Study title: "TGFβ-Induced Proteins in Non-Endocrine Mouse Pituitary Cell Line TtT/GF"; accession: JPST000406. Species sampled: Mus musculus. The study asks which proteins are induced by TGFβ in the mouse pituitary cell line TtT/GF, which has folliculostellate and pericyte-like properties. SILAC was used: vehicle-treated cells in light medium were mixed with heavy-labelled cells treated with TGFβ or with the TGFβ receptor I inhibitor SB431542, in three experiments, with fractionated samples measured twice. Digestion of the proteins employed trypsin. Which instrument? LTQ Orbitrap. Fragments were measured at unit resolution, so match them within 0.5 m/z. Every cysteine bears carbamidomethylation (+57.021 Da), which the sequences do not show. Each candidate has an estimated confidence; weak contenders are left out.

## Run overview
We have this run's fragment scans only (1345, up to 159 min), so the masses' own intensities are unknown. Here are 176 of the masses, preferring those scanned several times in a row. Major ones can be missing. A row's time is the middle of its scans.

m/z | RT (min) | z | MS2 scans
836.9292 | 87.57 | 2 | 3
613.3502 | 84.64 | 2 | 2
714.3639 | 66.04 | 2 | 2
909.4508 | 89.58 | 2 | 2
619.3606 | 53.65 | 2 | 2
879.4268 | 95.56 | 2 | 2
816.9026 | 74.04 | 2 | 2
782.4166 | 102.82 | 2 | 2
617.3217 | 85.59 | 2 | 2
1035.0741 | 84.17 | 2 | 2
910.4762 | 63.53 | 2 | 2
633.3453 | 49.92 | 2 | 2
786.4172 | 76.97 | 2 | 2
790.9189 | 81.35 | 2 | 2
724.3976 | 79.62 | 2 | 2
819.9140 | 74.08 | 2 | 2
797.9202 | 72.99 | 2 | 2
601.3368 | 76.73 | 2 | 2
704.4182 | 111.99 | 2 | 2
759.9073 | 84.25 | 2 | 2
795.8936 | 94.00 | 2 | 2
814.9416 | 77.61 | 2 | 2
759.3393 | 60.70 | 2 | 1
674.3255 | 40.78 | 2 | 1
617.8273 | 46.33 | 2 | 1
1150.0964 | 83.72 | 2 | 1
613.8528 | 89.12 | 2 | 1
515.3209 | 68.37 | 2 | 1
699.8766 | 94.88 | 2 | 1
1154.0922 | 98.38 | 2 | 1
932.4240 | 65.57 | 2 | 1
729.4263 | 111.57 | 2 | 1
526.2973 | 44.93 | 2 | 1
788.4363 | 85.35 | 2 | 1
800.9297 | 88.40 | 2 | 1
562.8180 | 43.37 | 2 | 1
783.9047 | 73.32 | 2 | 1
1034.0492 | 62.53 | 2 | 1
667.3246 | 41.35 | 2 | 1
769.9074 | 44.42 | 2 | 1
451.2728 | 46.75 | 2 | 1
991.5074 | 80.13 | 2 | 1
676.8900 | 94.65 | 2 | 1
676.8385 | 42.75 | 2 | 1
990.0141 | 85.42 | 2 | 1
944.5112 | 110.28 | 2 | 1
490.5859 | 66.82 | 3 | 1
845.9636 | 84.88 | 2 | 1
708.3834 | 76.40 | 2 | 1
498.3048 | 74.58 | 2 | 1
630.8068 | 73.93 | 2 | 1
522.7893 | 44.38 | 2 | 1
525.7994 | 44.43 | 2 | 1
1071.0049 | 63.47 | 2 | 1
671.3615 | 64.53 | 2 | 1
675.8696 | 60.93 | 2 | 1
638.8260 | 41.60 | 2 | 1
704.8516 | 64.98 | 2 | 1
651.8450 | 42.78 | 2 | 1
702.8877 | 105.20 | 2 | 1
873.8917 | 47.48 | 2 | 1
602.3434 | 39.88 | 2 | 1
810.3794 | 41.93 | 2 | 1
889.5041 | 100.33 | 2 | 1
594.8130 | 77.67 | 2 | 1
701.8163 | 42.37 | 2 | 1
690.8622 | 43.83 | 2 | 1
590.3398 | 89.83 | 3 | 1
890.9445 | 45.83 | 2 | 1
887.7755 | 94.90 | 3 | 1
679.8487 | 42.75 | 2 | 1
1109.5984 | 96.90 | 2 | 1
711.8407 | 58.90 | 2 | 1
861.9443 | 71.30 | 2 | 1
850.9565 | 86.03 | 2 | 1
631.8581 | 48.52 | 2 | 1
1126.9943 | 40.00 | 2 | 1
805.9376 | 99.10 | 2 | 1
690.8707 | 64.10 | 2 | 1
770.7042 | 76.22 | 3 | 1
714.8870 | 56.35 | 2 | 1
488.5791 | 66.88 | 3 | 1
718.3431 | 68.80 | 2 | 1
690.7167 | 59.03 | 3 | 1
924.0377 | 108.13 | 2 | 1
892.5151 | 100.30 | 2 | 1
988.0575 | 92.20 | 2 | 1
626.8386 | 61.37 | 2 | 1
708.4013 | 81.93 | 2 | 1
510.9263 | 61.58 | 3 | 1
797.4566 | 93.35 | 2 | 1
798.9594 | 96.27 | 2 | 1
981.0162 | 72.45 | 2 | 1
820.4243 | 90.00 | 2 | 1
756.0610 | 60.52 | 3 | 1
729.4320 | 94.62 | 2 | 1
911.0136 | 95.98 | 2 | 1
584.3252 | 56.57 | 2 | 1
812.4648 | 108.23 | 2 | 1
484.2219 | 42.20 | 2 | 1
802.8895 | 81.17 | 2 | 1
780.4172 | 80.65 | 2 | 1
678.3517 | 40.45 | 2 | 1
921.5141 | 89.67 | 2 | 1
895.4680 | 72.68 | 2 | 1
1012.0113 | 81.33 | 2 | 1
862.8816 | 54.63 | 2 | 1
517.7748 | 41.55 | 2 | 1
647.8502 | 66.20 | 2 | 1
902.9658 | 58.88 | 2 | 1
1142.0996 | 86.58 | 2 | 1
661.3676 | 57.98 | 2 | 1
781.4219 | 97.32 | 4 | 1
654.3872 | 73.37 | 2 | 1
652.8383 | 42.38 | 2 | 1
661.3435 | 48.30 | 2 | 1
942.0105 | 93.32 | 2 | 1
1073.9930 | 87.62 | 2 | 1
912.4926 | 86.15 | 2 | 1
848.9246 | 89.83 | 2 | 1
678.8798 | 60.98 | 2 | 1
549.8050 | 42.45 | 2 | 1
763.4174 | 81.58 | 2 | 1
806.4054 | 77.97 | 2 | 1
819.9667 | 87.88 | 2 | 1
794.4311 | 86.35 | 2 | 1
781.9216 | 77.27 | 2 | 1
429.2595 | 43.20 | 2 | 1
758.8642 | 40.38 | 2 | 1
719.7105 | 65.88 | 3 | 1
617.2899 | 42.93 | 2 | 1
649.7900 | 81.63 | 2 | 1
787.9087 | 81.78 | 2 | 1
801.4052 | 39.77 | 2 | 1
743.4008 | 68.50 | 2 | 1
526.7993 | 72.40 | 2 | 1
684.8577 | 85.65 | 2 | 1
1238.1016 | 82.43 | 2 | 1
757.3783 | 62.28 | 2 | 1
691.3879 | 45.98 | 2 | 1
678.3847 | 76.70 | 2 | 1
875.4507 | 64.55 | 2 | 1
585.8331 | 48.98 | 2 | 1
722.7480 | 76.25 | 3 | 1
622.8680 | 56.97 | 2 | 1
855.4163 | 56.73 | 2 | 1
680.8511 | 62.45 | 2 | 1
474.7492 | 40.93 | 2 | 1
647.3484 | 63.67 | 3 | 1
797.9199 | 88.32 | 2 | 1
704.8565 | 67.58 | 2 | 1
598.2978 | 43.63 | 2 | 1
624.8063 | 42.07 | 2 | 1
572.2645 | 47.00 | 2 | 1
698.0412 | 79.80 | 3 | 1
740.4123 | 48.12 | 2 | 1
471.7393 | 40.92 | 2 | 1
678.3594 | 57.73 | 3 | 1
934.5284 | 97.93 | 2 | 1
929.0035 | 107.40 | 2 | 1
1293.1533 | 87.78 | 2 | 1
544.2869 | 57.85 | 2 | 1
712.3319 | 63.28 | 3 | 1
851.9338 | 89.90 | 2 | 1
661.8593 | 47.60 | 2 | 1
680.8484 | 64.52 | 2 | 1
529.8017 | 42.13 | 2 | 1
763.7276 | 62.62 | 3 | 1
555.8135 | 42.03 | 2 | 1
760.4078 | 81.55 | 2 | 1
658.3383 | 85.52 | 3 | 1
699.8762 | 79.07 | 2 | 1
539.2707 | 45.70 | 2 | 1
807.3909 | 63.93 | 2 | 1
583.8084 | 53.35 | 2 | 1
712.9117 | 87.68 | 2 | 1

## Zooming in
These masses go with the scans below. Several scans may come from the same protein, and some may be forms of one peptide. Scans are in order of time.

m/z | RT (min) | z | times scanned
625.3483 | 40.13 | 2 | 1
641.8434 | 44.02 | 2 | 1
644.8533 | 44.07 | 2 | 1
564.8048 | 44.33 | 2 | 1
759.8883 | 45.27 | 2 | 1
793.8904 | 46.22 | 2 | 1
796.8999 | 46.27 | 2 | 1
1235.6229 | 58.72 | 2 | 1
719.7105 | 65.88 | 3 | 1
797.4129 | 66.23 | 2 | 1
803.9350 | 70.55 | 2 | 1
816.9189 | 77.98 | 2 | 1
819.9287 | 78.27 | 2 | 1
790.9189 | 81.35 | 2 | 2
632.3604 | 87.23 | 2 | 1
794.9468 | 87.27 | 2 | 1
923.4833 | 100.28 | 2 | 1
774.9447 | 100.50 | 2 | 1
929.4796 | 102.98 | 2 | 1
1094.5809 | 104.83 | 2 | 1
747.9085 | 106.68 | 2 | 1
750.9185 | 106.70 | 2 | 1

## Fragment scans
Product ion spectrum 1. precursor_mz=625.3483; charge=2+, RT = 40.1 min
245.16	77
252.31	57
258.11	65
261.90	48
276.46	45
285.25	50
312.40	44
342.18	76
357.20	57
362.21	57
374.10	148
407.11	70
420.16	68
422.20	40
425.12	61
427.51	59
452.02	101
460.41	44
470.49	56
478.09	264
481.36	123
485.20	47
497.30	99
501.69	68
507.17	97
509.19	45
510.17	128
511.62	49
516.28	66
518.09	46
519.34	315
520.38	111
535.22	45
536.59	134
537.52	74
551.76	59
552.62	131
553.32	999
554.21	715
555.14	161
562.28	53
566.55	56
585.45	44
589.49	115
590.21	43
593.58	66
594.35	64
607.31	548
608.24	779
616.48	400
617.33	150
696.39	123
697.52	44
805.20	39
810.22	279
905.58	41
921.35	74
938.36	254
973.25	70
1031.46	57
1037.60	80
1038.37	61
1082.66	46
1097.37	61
Proposed peptide: VLVQNAAGSQEK[Label:13C(6)] (confident, 99%)
Source protein: Talin-1 (Tln1, P26039)
Labelled peaks: 497.30 y4; 810.22 y8; 938.36 y9; 1037.60 y10; 519.34 y10^2+; 921.35 y9-NH3; 422.20 b4-H2O; 607.31 b6-H2O; 608.24 b6-NH3 or y6-NH3; 696.39 y7 or b7; 616.48 precursor-H2O^2+

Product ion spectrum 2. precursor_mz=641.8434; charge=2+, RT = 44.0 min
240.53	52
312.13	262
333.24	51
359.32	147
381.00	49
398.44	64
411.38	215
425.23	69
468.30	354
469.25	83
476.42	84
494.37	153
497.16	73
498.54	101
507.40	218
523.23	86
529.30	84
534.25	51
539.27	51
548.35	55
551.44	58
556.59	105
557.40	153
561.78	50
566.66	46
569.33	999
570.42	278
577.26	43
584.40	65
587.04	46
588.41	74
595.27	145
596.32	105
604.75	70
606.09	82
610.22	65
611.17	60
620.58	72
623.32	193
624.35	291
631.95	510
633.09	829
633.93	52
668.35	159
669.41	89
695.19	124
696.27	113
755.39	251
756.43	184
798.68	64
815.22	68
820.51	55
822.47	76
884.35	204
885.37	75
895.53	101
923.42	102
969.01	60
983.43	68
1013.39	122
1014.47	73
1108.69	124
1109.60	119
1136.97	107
Proposed peptide: GIVEESVTGVHR (confident, 99%)
Source protein: S-adenosylhomocysteine hydrolase-like protein 1 (Ahcyl1, Q80SW1) (or a close relative)
Labelled peaks: 312.13 y2; 411.38 y3; 468.30 y4; 569.33 y5; 668.35 y6; 755.39 y7; 884.35 y8; 1013.39 y9; 507.40 y9^2+; 815.22 b8; 1108.69 b11; 633.09 precursor-H2O^2+; 469.25 y4 isotope; 570.42 y5 isotope; 669.41 y6 isotope; 885.37 y8 isotope; 1014.47 y9 isotope

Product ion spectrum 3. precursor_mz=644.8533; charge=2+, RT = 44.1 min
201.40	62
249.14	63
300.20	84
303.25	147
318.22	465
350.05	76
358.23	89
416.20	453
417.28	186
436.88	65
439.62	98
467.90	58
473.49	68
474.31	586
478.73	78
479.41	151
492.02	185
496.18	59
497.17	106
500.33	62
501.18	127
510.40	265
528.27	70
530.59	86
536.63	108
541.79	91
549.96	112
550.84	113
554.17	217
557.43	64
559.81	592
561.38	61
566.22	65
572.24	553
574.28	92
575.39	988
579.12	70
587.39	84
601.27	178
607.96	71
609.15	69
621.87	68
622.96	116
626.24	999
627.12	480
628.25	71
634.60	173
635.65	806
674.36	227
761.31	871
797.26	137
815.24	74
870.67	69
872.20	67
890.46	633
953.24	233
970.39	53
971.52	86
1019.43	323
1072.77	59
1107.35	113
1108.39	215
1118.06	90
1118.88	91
Relative to scan 2, this peptide measures about 6.02 Da heavier. Moved by the same mass: that scan's y2 to 318.22, y3 to 417.28, y4 to 474.31, y5 to 575.39, y6 to 674.36.
Proposed peptide: GIVEESVTGVHR[Label:13C(6)] (confident, 99%)
Source protein: S-adenosylhomocysteine hydrolase-like protein 1 (Ahcyl1, Q80SW1) (or a close relative)
Labelled peaks: 318.22 y2; 417.28 y3; 474.31 y4; 575.39 y5; 674.36 y6; 761.31 y7; 890.46 y8; 1019.43 y9; 510.40 y9^2+; 559.81 y10^2+; 528.27 b5; 971.52 b10; 300.20 y2-H2O; 557.43 y5-H2O; 550.84 y10-H2O^2+; 500.33 a5; 635.65 precursor-H2O^2+

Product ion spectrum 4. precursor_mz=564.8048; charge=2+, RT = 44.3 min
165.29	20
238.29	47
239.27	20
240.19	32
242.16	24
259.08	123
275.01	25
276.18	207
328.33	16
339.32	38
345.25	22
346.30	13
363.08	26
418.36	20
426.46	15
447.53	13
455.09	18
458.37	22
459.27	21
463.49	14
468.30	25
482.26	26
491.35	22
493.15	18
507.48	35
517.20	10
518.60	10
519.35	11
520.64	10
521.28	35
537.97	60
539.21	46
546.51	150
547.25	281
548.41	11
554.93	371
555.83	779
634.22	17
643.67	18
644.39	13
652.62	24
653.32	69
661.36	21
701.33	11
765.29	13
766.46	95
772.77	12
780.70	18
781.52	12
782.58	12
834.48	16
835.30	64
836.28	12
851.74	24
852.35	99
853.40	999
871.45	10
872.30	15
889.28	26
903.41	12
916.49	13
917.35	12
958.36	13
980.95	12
Proposed peptide: FQSLNAEVSK[Label:13C(6)] (confident, 99%)
Source protein: Leukocyte elastase inhibitor A (Serpinb1a, Q9D154)
Labelled peaks: 240.19 y2; 339.32 y3; 468.30 y4; 653.32 y6; 766.46 y7; 853.40 y8; 491.35 y9^2+; 276.18 b2; 363.08 b3; 661.36 b6; 889.28 b8; 521.28 y5-H2O; 259.08 b2-NH3; 345.25 b3-H2O; 458.37 b4-H2O; 555.83 precursor-H2O^2+

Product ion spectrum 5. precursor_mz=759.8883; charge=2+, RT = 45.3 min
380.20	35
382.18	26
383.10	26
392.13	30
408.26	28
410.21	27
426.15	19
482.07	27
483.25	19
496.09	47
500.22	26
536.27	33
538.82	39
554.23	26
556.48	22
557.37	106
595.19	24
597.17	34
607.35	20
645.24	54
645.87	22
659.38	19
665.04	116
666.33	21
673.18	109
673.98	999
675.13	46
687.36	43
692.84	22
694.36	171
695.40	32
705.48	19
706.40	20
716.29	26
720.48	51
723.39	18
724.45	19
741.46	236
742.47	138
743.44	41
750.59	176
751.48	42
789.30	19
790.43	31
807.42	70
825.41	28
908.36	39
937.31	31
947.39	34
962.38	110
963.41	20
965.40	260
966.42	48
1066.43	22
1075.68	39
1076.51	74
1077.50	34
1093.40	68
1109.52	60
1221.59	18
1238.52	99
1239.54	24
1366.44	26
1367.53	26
Proposed peptide: GDGPVQGTIHFEQK[Label:13C(6)] (confident, 99%)
Source protein: Superoxide dismutase [Cu-Zn] (Sod1, P08228)
Labelled peaks: 410.21 y3; 557.37 y4; 694.36 y5; 908.36 y7; 965.40 y8; 1093.40 y9; 673.98 y12^2+; 426.15 b5; 554.23 b6; 825.41 b9; 962.38 b10; 1109.52 b11; 1238.52 b12; 1366.44 b13; 392.13 y3-H2O; 790.43 y6-NH3; 947.39 y8-H2O; 1076.51 y9-NH3; 665.04 y12-H2O^2+; 408.26 b5-H2O; 536.27 b6-H2O; 1221.59 b12-NH3; 750.59 precursor-H2O^2+; 695.40 y5 isotope; 963.41 b10 isotope; 966.42 y8 isotope; 1077.50 y9-NH3 isotope; 1239.54 b12 isotope; 1367.53 b13 isotope

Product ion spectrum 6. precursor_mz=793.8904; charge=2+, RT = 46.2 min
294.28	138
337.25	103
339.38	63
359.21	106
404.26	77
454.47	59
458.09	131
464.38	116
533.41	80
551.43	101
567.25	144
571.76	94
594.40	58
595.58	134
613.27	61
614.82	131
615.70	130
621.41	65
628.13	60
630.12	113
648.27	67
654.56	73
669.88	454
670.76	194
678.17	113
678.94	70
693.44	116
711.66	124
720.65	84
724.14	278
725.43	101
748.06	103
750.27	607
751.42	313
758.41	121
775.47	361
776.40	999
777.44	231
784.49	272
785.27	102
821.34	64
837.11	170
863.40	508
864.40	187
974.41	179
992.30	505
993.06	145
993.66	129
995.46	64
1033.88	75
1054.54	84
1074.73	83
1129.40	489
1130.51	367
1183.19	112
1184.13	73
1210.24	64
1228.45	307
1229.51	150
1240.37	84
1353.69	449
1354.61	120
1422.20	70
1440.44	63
Proposed peptide: MVQVHELGCEGISK (confident, 99%)
Source protein: Protein transport protein Sec23A (Sec23a, Q01405)
Labelled peaks: 404.26 y4; 533.41 y5; 693.44 y6; 750.27 y7; 863.40 y8; 992.30 y9; 1129.40 y10; 1228.45 y11; 614.82 y11^2+; 359.21 b3; 458.09 b4; 724.14 b6; 837.11 b7; 1054.54 b9; 1183.19 b10; 1240.37 b11; 1353.69 b12; 1440.44 b13; 974.41 y9-H2O; 669.88 y12-H2O^2+; 567.25 a5; 751.42 y7 isotope; 864.40 y8 isotope; 1130.51 y10 isotope; 1184.13 b10 isotope; 1229.51 y11 isotope; 1354.61 b12 isotope

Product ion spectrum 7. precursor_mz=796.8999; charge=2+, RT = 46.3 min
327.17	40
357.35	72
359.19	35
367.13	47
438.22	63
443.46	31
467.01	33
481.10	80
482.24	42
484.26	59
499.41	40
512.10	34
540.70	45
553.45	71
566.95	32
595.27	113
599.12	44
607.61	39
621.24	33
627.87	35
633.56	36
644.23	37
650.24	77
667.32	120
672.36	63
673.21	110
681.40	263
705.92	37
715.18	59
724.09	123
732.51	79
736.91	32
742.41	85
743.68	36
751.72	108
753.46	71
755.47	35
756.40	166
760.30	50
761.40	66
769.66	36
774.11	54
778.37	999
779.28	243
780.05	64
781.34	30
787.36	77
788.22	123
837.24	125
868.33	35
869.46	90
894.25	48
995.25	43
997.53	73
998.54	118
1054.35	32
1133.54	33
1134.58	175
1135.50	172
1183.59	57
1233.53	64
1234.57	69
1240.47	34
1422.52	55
Compared with scan 6, the neutral mass is about 6.02 Da heavier. The peaks in common include that scan's b3, b6, b7, b9, b10 and b11. Shifted by that mass: scan 6's y7 to 756.40, y8 to 869.46, y9 to 998.54, y11 to 1234.57.
Proposed peptide: MVQVHELGCEGISK[Label:13C(6)] (confident, 99%)
Source protein: Protein transport protein Sec23A (Sec23a, Q01405)
Labelled peaks: 756.40 y7; 869.46 y8; 998.54 y9; 1234.57 y11; 359.19 b3; 595.27 b5; 724.09 b6; 837.24 b7; 894.25 b8; 1054.35 b9; 1183.59 b10; 1240.47 b11; 681.40 y6-H2O; 1422.52 b13-H2O

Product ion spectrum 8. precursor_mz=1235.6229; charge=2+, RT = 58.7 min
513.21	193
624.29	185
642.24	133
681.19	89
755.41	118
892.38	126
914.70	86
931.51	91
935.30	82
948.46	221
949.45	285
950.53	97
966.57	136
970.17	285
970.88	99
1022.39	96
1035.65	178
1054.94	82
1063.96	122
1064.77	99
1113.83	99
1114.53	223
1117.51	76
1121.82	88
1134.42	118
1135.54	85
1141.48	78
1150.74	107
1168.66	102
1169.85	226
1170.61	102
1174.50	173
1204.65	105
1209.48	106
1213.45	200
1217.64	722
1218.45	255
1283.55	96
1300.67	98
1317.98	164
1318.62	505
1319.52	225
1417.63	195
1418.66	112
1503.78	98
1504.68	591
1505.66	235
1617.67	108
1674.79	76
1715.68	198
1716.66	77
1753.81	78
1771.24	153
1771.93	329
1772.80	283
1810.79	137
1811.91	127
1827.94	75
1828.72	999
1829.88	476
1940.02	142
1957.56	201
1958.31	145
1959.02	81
Proposed peptide: GGQTGLQGPGLSVSGPQGHLESESGK[Label:13C(6)] (confident, 99%)
Source protein: AHNAK nucleoprotein (Ahnak, E9Q616)
Labelled peaks: 513.21 y5; 755.41 y7; 892.38 y8; 1174.50 y11; 1318.62 y13; 1417.63 y14; 1504.68 y15; 1617.67 y16; 1674.79 y17; 1771.93 y18; 1828.72 y19; 1063.96 y22^2+; 1114.53 y23^2+; 966.57 b11; 1715.68 b19; 1213.45 y12-H2O; 1753.81 y18-H2O; 681.19 b8-H2O; 948.46 b11-H2O; 1134.42 b13-H2O; 1503.78 b17-H2O; 624.29 b7-H2O or y6-H2O; 642.24 y6 or b7; 949.45 y9 or b11-NH3; 1035.65 y21^2+ or b12-H2O; 1810.79 b20-H2O or y19-H2O; 1940.02 b21-H2O or y20-NH3; 1319.52 y13 isotope; 1418.66 y14 isotope; 1505.66 y15 isotope; 1716.66 b19 isotope; 1772.80 y18 isotope; 1829.88 y19 isotope

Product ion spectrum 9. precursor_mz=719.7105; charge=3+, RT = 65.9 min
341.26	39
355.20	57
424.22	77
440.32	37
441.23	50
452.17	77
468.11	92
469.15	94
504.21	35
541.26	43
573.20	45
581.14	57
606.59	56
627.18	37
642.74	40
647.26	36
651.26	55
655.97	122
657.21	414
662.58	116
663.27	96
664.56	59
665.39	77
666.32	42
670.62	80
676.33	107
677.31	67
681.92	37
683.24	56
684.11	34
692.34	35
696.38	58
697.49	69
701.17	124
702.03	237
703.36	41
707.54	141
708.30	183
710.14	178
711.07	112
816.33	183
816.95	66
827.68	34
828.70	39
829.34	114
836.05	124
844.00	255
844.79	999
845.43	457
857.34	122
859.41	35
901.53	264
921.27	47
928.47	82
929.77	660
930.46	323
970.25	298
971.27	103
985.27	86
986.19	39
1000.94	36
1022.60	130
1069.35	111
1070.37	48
Proposed peptide: LGQGIGPIHLNEVQCTGTEK[Label:13C(6)] (confident, 99%)
Source protein: Lysyl oxidase homolog 2 (Loxl2, P58022)
Labelled peaks: 440.32 y4; 541.26 y5; 701.17 y6; 829.34 y7; 928.47 y8; 642.74 y11^2+; 816.33 y14^2+; 844.79 y15^2+; 901.53 y16^2+; 930.46 y17^2+; 663.27 y18^3+; 1022.60 y19^2+; 469.15 b5; 859.41 b16^2+; 836.05 y15-H2O^2+; 657.21 y18-H2O^3+; 655.97 b13-H2O^2+

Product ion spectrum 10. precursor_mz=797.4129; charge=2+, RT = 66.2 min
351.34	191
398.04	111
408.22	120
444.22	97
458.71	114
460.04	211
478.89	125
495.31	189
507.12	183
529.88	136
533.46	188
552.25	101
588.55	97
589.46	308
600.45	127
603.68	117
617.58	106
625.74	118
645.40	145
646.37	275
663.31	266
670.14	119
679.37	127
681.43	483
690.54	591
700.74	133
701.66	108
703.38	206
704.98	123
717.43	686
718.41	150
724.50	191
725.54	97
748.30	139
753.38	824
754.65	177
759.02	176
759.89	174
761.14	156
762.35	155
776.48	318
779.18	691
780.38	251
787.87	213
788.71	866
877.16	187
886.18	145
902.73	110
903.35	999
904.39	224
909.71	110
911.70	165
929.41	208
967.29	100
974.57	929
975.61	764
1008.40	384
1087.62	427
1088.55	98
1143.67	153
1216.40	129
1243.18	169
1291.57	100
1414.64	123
Proposed peptide: VDEYLAWQHTGLR[Label:13C(6)] (confident, 99%)
Source protein: Glutathione S-transferase theta-1 (Gstt1, Q64471)
Labelled peaks: 351.34 y3; 589.46 y5; 717.43 y6; 903.35 y7; 974.57 y8; 1087.62 y9; 690.54 y11^2+; 507.12 b4; 788.71 precursor-H2O^2+; 718.41 y6 isotope; 904.39 y7 isotope; 1088.55 y9 isotope

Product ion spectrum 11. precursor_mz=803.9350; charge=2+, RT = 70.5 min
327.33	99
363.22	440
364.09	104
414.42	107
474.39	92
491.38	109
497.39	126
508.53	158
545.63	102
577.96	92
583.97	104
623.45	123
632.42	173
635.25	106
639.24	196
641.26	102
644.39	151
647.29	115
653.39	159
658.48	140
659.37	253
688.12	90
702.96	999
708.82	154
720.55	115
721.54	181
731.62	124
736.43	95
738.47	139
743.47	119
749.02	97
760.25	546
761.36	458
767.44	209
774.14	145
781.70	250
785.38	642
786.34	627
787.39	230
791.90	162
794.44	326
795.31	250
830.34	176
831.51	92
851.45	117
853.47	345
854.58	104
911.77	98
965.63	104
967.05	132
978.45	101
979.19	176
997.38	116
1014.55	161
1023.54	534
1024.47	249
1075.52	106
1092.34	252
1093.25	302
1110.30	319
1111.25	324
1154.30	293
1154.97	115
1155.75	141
Proposed peptide: SDSYMGLDQIK[Label:13C(6)]PLK[Label:13C(6)] (confident, 99%)
Source protein: Translocation protein SEC63 homolog (Sec63, Q8VHE0)
Labelled peaks: 363.22 y3; 497.39 y4; 738.47 y6; 853.47 y7; 1023.54 y9; 577.96 y10^2+; 659.37 y11^2+; 702.96 y12^2+; 760.25 y13^2+; 583.97 b5; 641.26 b6; 997.38 b9; 1110.30 b10; 979.19 b9-H2O; 1092.34 b10-H2O; 794.44 precursor-H2O^2+; 364.09 y3 isotope; 854.58 y7 isotope; 1024.47 y9 isotope

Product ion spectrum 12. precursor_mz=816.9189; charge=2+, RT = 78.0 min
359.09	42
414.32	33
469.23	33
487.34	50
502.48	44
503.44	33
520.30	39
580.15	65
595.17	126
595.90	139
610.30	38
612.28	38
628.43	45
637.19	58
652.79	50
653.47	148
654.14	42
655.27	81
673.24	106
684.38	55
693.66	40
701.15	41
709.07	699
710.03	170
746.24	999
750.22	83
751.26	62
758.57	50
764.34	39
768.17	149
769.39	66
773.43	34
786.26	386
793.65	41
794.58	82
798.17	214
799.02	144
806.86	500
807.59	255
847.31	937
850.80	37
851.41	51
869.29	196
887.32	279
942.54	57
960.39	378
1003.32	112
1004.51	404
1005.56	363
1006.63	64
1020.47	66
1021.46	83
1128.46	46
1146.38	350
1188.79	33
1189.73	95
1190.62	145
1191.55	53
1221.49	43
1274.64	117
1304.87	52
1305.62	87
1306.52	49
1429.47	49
Proposed peptide: SSALQWLTPEQTSGK (confident, 99%)
Source protein: Leukotriene A-4 hydrolase (Lta4h, P24527)
Labelled peaks: 520.30 y5; 746.24 y7; 847.31 y8; 960.39 y9; 1146.38 y10; 1274.64 y11; 773.43 y14^2+; 359.09 b4; 673.24 b6; 786.26 b7; 887.32 b8; 1429.47 b13; 1128.46 y10-H2O; 469.23 b5-H2O; 655.27 b6-H2O; 869.29 b8-H2O; 807.59 precursor-H2O^2+

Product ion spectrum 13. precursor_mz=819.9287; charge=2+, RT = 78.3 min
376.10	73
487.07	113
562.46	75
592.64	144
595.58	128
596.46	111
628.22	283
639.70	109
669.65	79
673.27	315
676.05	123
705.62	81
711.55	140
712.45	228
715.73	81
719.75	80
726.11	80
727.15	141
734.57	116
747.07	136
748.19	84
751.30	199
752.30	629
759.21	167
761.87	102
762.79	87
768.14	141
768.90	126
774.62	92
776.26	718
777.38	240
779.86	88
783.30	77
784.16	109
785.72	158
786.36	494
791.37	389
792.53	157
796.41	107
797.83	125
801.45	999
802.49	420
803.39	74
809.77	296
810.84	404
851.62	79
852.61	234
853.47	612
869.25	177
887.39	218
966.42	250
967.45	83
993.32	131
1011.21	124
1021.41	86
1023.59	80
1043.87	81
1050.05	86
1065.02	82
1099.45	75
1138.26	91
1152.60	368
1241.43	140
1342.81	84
Compared with scan 12, the neutral mass is about 6.02 Da heavier. The peaks in common include scan 12's b6, b7 and b8. Moved by the same mass, divided by the ion's charge: scan 12's y7 to 752.30, y8 to 853.47, y9 to 966.42, y10 to 1152.60, y14^2+ to 776.26.
Proposed peptide: SSALQWLTPEQTSGK[Label:13C(6)] (confident, 99%)
Source protein: Leukotriene A-4 hydrolase (Lta4h, P24527)
Labelled peaks: 752.30 y7; 853.47 y8; 966.42 y9; 1152.60 y10; 776.26 y14^2+; 487.07 b5; 673.27 b6; 786.36 b7; 887.39 b8; 1241.43 b11; 810.84 precursor-H2O^2+

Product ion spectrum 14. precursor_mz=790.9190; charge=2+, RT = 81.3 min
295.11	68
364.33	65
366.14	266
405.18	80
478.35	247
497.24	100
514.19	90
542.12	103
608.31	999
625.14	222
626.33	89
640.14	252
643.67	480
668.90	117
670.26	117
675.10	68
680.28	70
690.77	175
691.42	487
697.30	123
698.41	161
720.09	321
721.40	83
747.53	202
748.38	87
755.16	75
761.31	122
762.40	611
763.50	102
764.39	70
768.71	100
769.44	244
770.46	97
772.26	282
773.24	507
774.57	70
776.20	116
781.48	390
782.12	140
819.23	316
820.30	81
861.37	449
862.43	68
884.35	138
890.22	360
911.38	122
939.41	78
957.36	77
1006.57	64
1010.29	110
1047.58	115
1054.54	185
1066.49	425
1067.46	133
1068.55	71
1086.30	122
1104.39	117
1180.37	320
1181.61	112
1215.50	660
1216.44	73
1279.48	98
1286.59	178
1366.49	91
Proposed peptide: MYAPAWVAPEALQK[Label:13C(6)] (fairly confident, 90%)
Source protein: Scaffold protein ILK (Ilk, O55222)
Labelled peaks: 691.42 y6; 762.40 y7; 861.37 y8; 1047.58 y9; 1215.50 y11; 608.31 y11^2+; 1286.59 y12; 643.67 y12^2+; 295.11 b2; 366.14 b3; 720.09 b6; 819.23 b7; 890.22 b8; 781.48 precursor-H2O^2+; 763.50 y7 isotope; 820.30 b7 isotope; 862.43 y8 isotope; 1216.44 y11 isotope

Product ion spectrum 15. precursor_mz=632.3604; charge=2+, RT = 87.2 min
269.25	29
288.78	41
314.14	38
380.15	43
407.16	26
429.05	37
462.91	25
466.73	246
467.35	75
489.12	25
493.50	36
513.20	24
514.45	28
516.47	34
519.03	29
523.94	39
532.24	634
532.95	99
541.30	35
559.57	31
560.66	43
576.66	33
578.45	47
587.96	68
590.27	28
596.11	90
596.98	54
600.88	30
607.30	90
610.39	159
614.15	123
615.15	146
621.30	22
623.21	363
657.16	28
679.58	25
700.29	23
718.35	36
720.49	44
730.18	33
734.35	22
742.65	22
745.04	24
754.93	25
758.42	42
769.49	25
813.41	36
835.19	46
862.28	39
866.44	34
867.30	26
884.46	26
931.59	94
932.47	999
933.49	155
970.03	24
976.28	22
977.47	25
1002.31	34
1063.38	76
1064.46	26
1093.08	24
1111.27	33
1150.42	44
Proposed peptide: ISMPDLNLNLK[Label:13C(6)] (confident, 99%)
Source protein: AHNAK nucleoprotein (Ahnak, E9Q616)
Labelled peaks: 380.15 y3; 607.30 y5; 720.49 y6; 932.47 y8; 466.73 y8^2+; 1063.38 y9; 532.24 y9^2+; 1150.42 y10; 429.05 b4; 657.16 b6; 884.46 b8; 590.27 y5-NH3; 314.14 b3-H2O; 866.44 b8-H2O; 623.21 precursor-H2O^2+; 933.49 y8 isotope; 1064.46 y9 isotope

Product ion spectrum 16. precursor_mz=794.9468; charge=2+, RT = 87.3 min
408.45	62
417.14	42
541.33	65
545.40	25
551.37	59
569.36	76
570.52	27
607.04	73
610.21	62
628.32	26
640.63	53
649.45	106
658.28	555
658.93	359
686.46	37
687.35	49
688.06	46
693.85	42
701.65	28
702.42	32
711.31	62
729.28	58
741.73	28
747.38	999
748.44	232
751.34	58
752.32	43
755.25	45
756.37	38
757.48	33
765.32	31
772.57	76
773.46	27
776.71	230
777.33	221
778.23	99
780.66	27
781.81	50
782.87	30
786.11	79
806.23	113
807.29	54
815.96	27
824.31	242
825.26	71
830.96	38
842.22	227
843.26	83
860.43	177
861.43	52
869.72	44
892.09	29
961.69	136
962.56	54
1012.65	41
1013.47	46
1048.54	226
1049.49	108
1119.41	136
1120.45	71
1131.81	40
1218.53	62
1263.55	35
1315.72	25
Proposed peptide: WSPVASTLPELVQR[Label:13C(6)] (confident, 99%)
Source protein: Dynactin subunit 2 (Dctn2, Q99KJ8)
Labelled peaks: 747.38 y6; 860.43 y7; 961.69 y8; 1048.54 y9; 1119.41 y10; 1218.53 y11; 1315.72 y12; 658.28 y12^2+; 541.33 b5; 628.32 b6; 842.22 b8; 649.45 y12-H2O^2+; 610.21 b6-H2O; 711.31 b7-H2O; 824.31 b8-H2O; 748.44 y6 isotope; 825.26 b8-H2O isotope; 843.26 b8 isotope; 861.43 y7 isotope; 962.56 y8 isotope; 1049.49 y9 isotope; 1120.45 y10 isotope

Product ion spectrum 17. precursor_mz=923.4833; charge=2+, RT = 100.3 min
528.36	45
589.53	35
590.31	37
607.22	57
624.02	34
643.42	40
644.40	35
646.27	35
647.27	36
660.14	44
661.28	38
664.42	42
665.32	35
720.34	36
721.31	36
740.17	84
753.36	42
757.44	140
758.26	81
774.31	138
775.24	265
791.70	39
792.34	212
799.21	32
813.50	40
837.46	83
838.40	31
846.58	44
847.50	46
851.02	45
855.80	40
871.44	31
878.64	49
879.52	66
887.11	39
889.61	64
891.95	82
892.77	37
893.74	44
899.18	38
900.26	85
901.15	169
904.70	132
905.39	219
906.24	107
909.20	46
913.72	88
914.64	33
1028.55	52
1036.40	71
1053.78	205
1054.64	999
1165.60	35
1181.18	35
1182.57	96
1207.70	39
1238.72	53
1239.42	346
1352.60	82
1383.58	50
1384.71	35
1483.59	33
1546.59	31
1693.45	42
Proposed peptide: FTNMLGQPGSTALDLFK[Label:13C(6)] (confident, 99%)
Source protein: Pre-mRNA-processing factor 40 homolog A (Prpf40a, Q9R1C7)
Labelled peaks: 528.36 y4; 813.50 y7; 900.26 y8; 1054.64 y10; 1182.57 y11; 1239.42 y12; 1352.60 y13; 1483.59 y14; 607.22 b5; 664.42 b6; 792.34 b7; 1546.59 b15; 1036.40 y10-H2O; 1165.60 y11-NH3; 590.31 b5-NH3; 646.27 b6-H2O; 647.27 b6-NH3; 774.31 b7-H2O; 775.24 b7-NH3; 871.44 b8-H2O

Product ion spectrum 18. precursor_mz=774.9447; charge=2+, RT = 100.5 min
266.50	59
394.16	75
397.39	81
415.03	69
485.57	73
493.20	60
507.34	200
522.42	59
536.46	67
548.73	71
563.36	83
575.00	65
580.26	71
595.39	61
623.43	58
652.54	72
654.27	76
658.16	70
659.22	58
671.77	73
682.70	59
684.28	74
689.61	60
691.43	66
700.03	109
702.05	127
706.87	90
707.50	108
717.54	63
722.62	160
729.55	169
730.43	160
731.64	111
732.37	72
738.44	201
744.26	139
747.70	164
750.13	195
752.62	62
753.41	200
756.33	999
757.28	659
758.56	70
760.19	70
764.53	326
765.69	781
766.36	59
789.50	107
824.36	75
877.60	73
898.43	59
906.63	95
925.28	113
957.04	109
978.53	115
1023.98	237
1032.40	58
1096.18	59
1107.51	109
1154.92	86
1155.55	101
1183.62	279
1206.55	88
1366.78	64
Proposed peptide: NPMVETLGTVLQLK[Label:13C(6)] (confident, 99%)
Source protein: Tyrosine-protein phosphatase non-receptor type 11 (Ptpn11, P35235)
Labelled peaks: 394.16 y3; 507.34 y4; 707.50 y6; 764.53 y7; 877.60 y8; 978.53 y9; 1107.51 y10; 1206.55 y11; 1155.55 b11; 654.27 b6-H2O; 824.36 b8-H2O; 925.28 b9-H2O; 765.69 precursor-H2O^2+

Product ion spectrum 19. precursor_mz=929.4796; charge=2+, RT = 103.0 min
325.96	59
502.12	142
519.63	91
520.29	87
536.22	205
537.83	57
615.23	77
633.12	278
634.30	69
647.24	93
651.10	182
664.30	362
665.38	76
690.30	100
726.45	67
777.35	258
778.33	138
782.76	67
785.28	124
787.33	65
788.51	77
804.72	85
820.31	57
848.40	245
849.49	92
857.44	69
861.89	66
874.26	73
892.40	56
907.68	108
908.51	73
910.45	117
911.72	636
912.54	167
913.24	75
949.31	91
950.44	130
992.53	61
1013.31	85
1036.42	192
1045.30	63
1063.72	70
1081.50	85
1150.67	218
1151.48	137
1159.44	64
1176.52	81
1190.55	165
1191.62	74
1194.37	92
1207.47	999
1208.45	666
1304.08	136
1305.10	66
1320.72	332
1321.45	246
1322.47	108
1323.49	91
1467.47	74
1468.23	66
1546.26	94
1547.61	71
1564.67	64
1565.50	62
Proposed peptide: MSATFIGNSTAIQELFK (tentative, 50%)
Source protein: Tubulin beta-2A chain (Tubb2a, Q7TMM9) (or a close relative), if the peptide is right
Labelled peaks: 536.22 y4; 664.30 y5; 777.35 y6; 848.40 y7; 949.31 y8; 1036.42 y9; 1150.67 y10; 1207.47 y11; 1320.72 y12; 785.28 y14^2+; 820.31 y15^2+; 651.10 b6; 1081.50 b11; 1194.37 b12; 1564.67 b15; 647.24 y5-NH3; 1190.55 y11-NH3; 520.29 b5-H2O; 633.12 b6-H2O; 690.30 b7-H2O; 892.40 b9-NH3; 992.53 b10-H2O; 1176.52 b12-H2O; 1547.61 b15-NH3; 634.30 b6-H2O isotope; 665.38 y5 isotope; 778.33 y6 isotope; 849.49 y7 isotope; 1151.48 y10 isotope; 1191.62 y11-NH3 isotope; 1208.45 y11 isotope; 1565.50 b15 isotope

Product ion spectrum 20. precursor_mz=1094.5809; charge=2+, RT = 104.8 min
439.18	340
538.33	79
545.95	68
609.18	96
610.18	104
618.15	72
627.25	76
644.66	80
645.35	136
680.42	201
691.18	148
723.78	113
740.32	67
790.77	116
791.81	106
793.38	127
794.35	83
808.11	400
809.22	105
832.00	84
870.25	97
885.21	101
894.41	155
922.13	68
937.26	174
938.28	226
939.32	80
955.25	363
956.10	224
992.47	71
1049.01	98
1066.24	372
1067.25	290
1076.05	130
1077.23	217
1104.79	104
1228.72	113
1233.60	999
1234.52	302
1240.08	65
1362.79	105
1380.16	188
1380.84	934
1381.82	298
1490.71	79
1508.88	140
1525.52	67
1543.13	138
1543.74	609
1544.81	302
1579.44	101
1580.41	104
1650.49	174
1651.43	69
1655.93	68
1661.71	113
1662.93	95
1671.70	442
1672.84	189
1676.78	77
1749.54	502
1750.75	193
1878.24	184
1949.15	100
Proposed peptide: VSQMAQYFEPLTLAAVGAASK[Label:13C(6)] (confident, 99%)
Source protein: Talin-1 (Tln1, P26039)
Labelled peaks: 439.18 y5; 538.33 y6; 609.18 y7; 680.42 y8; 793.38 y9; 894.41 y10; 1104.79 y12; 1233.60 y13; 1380.84 y14; 691.18 y14^2+; 1543.74 y15; 1671.70 y16; 645.35 b6; 808.11 b7; 955.25 b8; 1508.88 b13; 1579.44 b14; 1650.49 b15; 1749.54 b16; 1525.52 y15-H2O; 992.47 y19-H2O^2+; 627.25 b6-H2O; 937.26 b8-H2O; 938.28 b8-NH3; 1066.24 b9-H2O; 1490.71 b13-H2O; 794.35 y9 isotope; 809.22 b7 isotope; 939.32 b8-NH3 isotope; 956.10 b8 isotope; 1234.52 y13 isotope; 1381.82 y14 isotope; 1544.81 y15 isotope; 1580.41 b14 isotope; 1651.43 b15 isotope; 1672.84 y16 isotope

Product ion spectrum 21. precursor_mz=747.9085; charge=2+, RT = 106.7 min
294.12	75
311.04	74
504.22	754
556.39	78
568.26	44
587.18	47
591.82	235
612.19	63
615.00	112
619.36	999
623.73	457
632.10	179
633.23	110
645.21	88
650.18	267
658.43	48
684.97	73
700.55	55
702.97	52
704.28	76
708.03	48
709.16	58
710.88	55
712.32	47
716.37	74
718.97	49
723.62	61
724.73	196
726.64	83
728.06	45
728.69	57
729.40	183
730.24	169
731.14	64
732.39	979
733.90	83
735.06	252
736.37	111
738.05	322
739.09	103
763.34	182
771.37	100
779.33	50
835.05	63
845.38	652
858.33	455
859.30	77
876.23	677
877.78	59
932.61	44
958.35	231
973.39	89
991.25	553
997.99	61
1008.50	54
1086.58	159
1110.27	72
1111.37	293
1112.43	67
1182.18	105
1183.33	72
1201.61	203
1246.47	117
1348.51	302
Proposed peptide: TFCQLILDPIFK (confident, 99%)
Source protein: Elongation factor 2 (Eef2, P58252)
Labelled peaks: 294.12 y2; 504.22 y4; 619.36 y5; 732.39 y6; 845.38 y7; 958.35 y8; 1086.58 y9; 1246.47 y10; 623.73 y10^2+; 650.18 b5; 763.34 b6; 876.23 b7; 991.25 b8; 1201.61 b10; 1348.51 b11; 615.00 y10-H2O^2+; 632.10 b5-H2O; 858.33 b7-H2O; 973.39 b8-H2O

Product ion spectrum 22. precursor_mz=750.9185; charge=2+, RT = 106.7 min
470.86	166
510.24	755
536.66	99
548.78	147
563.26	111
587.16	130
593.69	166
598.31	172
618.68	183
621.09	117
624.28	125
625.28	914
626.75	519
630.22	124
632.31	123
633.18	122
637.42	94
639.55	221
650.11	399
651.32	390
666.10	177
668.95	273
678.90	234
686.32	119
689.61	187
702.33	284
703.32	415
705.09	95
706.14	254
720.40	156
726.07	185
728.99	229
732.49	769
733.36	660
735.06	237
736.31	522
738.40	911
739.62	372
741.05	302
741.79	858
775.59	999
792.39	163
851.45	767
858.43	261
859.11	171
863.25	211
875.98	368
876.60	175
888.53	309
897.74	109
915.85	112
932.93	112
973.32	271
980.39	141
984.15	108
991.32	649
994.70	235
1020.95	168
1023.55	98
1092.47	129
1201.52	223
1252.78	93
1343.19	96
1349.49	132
Against scan 21, this peptide measures about 6.02 Da heavier. Shared peaks include that scan's b5, b8 and b10. Shifted by that mass: scan 21's y4 to 510.24, y5 to 625.28, y6 to 738.40, y7 to 851.45, y9 to 1092.47.
Proposed peptide: TFCQLILDPIFK[Label:13C(6)] (confident, 99%)
Source protein: Elongation factor 2 (Eef2, P58252)
Labelled peaks: 510.24 y4; 625.28 y5; 738.40 y6; 851.45 y7; 1092.47 y9; 626.75 y10^2+; 650.11 b5; 991.32 b8; 1201.52 b10; 720.40 y6-H2O; 858.43 b7-H2O; 973.32 b8-H2O; 741.79 precursor-H2O^2+

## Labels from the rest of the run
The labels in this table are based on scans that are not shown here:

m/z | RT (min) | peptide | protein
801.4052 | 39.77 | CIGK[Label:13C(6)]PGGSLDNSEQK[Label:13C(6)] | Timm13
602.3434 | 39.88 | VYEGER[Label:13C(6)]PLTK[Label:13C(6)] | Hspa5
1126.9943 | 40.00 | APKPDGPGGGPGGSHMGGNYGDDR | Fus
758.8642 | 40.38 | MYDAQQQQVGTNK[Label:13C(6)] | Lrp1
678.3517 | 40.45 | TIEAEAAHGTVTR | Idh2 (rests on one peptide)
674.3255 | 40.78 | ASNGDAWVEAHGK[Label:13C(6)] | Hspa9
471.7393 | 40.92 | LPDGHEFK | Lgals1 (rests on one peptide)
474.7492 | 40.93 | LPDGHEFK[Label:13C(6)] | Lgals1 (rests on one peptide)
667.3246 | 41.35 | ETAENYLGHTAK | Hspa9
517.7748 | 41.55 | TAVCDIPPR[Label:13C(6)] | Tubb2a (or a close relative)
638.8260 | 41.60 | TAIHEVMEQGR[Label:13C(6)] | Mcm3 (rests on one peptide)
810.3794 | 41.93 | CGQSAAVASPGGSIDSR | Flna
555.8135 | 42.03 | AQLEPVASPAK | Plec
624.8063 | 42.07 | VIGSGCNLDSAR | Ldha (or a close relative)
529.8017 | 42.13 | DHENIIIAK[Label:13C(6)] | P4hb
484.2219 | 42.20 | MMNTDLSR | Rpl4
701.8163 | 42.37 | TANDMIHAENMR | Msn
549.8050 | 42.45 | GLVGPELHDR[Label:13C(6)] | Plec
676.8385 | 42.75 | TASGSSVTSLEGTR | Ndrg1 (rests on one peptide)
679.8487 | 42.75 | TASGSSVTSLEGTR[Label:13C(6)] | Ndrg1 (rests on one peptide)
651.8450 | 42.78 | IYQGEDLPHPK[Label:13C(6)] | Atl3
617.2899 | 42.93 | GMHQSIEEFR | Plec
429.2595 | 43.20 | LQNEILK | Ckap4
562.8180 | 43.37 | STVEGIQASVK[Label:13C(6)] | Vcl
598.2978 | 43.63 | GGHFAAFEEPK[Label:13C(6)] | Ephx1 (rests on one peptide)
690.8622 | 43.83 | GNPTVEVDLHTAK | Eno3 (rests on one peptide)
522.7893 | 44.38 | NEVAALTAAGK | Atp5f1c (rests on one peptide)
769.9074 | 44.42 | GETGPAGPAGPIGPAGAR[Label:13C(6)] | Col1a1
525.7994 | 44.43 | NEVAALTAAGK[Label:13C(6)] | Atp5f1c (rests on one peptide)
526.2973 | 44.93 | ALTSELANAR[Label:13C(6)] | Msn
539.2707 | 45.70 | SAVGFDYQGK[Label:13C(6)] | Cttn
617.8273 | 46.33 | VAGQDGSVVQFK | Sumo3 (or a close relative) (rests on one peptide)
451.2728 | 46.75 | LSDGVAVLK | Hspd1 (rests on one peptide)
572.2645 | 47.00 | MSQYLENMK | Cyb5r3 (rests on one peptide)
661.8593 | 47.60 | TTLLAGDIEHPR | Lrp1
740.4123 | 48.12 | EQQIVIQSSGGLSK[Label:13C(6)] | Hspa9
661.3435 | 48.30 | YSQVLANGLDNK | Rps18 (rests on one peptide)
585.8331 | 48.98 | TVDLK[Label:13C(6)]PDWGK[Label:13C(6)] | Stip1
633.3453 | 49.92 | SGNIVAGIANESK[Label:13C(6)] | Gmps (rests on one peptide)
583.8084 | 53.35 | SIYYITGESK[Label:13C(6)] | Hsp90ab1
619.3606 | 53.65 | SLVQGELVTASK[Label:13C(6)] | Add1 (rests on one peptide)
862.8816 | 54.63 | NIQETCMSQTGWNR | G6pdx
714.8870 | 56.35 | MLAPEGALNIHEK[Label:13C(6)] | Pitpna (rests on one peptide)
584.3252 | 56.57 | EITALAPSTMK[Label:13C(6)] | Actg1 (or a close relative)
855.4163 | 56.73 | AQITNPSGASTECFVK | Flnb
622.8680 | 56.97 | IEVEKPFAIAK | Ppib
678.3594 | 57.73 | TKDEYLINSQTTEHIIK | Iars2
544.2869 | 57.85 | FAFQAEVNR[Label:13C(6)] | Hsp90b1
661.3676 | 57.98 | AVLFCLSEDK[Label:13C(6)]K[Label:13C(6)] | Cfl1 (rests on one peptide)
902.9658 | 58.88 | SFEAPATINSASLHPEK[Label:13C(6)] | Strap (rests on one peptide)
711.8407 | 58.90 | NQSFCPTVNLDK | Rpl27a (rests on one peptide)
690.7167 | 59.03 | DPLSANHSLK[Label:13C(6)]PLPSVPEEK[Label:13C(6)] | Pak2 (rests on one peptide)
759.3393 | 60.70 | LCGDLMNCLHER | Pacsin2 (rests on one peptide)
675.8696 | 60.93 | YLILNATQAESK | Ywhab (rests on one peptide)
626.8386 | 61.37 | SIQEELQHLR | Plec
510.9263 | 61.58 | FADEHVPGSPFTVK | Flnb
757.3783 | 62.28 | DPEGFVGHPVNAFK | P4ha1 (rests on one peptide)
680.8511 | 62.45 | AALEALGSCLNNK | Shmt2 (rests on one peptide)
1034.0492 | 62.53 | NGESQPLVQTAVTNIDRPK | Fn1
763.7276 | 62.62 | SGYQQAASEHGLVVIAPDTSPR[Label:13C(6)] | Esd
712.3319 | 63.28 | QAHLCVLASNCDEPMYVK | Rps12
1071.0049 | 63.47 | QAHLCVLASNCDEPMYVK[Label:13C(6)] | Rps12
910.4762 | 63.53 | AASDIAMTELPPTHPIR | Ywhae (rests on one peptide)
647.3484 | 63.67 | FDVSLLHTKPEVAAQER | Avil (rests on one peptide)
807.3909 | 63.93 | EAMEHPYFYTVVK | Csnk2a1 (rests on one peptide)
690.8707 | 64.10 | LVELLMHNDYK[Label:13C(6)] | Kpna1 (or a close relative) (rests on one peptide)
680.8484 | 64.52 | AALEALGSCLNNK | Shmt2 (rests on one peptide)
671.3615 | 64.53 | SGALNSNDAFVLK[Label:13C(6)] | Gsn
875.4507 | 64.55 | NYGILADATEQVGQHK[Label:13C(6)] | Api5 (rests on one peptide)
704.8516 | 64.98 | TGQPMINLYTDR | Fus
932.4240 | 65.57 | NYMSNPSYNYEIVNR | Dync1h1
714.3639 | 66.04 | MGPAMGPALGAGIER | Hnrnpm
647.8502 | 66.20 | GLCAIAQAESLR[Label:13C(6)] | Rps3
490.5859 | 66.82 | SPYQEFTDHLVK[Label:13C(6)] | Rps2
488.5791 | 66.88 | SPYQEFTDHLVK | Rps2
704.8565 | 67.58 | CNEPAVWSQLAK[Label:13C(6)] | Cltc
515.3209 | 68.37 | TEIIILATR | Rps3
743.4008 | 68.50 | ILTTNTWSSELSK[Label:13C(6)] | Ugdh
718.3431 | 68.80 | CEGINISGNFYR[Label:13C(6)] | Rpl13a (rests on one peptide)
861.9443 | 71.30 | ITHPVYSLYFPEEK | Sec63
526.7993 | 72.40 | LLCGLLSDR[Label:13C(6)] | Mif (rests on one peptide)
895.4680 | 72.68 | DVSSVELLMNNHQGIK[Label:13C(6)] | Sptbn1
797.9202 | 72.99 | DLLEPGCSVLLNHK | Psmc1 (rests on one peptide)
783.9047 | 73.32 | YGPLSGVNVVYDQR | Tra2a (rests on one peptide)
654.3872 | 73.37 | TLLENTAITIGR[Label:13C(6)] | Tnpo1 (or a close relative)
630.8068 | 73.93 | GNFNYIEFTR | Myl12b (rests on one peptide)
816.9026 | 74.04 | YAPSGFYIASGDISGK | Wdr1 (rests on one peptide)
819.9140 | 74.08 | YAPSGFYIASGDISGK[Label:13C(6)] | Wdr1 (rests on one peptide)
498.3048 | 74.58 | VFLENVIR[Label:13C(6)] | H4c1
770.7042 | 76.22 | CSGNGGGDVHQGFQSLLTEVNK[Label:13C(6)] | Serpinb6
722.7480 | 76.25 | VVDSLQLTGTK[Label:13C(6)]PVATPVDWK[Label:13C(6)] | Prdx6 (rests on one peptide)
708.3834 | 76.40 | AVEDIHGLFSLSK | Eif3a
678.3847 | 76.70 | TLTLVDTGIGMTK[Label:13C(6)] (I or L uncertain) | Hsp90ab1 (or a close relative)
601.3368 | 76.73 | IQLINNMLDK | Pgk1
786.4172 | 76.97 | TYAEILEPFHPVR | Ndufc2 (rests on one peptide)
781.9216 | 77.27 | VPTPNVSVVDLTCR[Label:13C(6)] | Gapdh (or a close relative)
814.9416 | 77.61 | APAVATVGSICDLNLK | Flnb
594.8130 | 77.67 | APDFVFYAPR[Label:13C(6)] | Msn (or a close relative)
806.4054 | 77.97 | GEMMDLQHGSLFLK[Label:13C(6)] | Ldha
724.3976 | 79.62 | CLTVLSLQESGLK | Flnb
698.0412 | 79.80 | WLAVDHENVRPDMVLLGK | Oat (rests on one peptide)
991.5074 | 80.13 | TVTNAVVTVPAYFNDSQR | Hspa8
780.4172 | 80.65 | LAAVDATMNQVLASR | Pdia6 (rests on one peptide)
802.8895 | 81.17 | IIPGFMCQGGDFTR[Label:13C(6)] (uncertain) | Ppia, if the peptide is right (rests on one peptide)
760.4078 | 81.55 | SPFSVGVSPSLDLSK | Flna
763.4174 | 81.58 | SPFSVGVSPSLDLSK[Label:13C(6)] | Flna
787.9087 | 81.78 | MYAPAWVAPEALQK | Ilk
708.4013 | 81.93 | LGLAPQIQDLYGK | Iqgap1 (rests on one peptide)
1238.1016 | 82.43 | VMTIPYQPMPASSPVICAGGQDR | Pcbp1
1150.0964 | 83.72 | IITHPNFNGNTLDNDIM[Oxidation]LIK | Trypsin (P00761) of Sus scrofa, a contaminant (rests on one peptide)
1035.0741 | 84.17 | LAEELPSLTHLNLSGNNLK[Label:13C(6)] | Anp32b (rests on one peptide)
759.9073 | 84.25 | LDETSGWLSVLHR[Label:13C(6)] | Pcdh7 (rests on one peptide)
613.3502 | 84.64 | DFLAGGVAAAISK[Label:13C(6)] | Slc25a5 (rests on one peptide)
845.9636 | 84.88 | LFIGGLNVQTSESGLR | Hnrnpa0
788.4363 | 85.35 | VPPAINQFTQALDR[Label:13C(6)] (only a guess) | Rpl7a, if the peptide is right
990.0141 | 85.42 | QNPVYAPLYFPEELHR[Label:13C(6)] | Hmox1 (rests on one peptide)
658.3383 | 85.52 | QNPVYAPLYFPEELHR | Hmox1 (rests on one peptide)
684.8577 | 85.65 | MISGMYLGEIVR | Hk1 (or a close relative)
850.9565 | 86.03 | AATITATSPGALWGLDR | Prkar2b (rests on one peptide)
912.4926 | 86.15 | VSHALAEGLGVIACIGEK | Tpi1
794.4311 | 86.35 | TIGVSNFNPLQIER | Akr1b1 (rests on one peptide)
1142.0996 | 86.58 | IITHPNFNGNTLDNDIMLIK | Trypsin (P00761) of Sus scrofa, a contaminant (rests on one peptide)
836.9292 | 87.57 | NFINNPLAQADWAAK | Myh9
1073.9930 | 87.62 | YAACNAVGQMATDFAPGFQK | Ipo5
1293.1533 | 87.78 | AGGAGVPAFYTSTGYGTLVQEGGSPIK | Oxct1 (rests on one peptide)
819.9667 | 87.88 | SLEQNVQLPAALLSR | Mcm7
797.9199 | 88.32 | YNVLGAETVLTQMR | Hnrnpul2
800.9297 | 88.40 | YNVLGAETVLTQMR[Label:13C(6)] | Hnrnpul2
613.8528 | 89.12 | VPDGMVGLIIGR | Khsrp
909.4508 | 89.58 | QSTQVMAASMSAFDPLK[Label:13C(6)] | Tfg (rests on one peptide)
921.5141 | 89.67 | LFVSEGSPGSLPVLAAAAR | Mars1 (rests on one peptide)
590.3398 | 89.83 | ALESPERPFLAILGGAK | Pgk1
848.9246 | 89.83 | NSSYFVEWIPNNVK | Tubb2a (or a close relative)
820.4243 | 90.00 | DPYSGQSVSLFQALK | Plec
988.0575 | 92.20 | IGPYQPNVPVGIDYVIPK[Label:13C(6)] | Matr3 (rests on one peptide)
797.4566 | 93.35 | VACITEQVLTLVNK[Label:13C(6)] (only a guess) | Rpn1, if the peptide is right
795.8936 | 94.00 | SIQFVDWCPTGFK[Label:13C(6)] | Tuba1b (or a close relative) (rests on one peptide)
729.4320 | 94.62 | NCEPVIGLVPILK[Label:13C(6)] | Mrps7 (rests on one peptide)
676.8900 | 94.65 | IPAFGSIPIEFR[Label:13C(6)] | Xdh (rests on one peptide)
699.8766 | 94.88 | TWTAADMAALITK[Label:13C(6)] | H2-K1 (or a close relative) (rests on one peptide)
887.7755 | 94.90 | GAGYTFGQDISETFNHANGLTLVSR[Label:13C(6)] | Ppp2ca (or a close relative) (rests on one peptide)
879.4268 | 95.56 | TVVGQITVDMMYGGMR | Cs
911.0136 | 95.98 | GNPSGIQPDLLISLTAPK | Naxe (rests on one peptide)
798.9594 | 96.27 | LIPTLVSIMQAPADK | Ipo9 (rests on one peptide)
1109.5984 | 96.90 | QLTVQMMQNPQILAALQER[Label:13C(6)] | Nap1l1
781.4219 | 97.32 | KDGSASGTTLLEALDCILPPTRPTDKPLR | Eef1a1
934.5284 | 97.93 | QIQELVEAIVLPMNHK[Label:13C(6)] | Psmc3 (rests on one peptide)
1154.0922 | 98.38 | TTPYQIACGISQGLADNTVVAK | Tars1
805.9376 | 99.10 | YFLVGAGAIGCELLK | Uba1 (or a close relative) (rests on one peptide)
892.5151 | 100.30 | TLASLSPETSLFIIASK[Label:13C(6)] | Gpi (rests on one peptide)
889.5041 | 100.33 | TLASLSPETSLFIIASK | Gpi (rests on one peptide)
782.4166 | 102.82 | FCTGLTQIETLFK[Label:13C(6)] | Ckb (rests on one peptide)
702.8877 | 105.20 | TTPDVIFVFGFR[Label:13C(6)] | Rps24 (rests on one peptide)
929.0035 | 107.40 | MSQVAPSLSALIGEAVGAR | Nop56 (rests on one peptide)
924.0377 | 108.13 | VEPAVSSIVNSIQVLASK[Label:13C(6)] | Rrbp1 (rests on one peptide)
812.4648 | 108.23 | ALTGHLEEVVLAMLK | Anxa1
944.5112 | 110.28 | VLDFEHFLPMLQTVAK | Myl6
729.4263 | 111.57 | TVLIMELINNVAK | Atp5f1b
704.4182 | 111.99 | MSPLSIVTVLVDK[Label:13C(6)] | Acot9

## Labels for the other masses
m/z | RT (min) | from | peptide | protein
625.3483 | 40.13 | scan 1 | VLVQNAAGSQEK[Label:13C(6)] | Tln1
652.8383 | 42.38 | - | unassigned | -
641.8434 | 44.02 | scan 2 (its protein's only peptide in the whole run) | GIVEESVTGVHR | Ahcyl1 (or a close relative) (rests on one peptide)
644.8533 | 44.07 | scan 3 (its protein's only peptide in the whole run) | GIVEESVTGVHR[Label:13C(6)] | Ahcyl1 (or a close relative) (rests on one peptide)
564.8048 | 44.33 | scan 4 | FQSLNAEVSK[Label:13C(6)] | Serpinb1a
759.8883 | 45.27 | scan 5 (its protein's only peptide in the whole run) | GDGPVQGTIHFEQK[Label:13C(6)] | Sod1 (rests on one peptide)
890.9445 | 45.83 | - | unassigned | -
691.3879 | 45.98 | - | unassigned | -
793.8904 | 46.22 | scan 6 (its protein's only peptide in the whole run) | MVQVHELGCEGISK | Sec23a (rests on one peptide)
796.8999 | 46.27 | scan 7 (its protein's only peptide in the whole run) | MVQVHELGCEGISK[Label:13C(6)] | Sec23a (rests on one peptide)
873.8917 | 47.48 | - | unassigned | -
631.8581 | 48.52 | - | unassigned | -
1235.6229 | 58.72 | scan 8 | GGQTGLQGPGLSVSGPQGHLESESGK[Label:13C(6)] | Ahnak
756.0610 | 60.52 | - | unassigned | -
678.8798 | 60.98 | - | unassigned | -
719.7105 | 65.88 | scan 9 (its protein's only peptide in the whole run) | LGQGIGPIHLNEVQCTGTEK[Label:13C(6)] | Loxl2 (rests on one peptide)
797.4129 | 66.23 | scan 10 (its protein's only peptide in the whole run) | VDEYLAWQHTGLR[Label:13C(6)] | Gstt1 (rests on one peptide)
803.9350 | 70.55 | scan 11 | SDSYMGLDQIK[Label:13C(6)]PLK[Label:13C(6)] | Sec63
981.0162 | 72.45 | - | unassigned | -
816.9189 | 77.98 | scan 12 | SSALQWLTPEQTSGK | Lta4h
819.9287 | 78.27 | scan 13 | SSALQWLTPEQTSGK[Label:13C(6)] | Lta4h
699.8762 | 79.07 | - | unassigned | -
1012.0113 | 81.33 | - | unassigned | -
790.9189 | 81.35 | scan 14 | MYAPAWVAPEALQK[Label:13C(6)] | Ilk
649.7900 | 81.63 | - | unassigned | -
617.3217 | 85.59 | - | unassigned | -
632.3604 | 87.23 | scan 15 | ISMPDLNLNLK[Label:13C(6)] | Ahnak
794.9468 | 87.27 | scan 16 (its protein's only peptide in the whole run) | WSPVASTLPELVQR[Label:13C(6)] | Dctn2 (rests on one peptide)
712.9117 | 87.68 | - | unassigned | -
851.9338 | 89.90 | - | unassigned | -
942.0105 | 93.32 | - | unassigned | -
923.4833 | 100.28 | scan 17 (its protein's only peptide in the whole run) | FTNMLGQPGSTALDLFK[Label:13C(6)] | Prpf40a (rests on one peptide)
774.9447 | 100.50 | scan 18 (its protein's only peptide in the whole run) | NPMVETLGTVLQLK[Label:13C(6)] | Ptpn11 (rests on one peptide)
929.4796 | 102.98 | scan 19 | MSATFIGNSTAIQELFK (uncertain) | Tubb2a (or a close relative), if the peptide is right
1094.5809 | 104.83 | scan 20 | VSQMAQYFEPLTLAAVGAASK[Label:13C(6)] | Tln1
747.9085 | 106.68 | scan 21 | TFCQLILDPIFK | Eef2
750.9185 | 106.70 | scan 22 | TFCQLILDPIFK[Label:13C(6)] | Eef2

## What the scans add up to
- Scans 1 and 20: 2 peptides of Talin-1 (Tln1, P26039). These scans cover residues 1731-1751 and 2032-2043 of its 2541 residues.
- Scans 8 and 15: 2 peptides of AHNAK nucleoprotein (Ahnak, E9Q616). These scans cover residues 2947-2957 and 5403-5428 of its 5656 residues.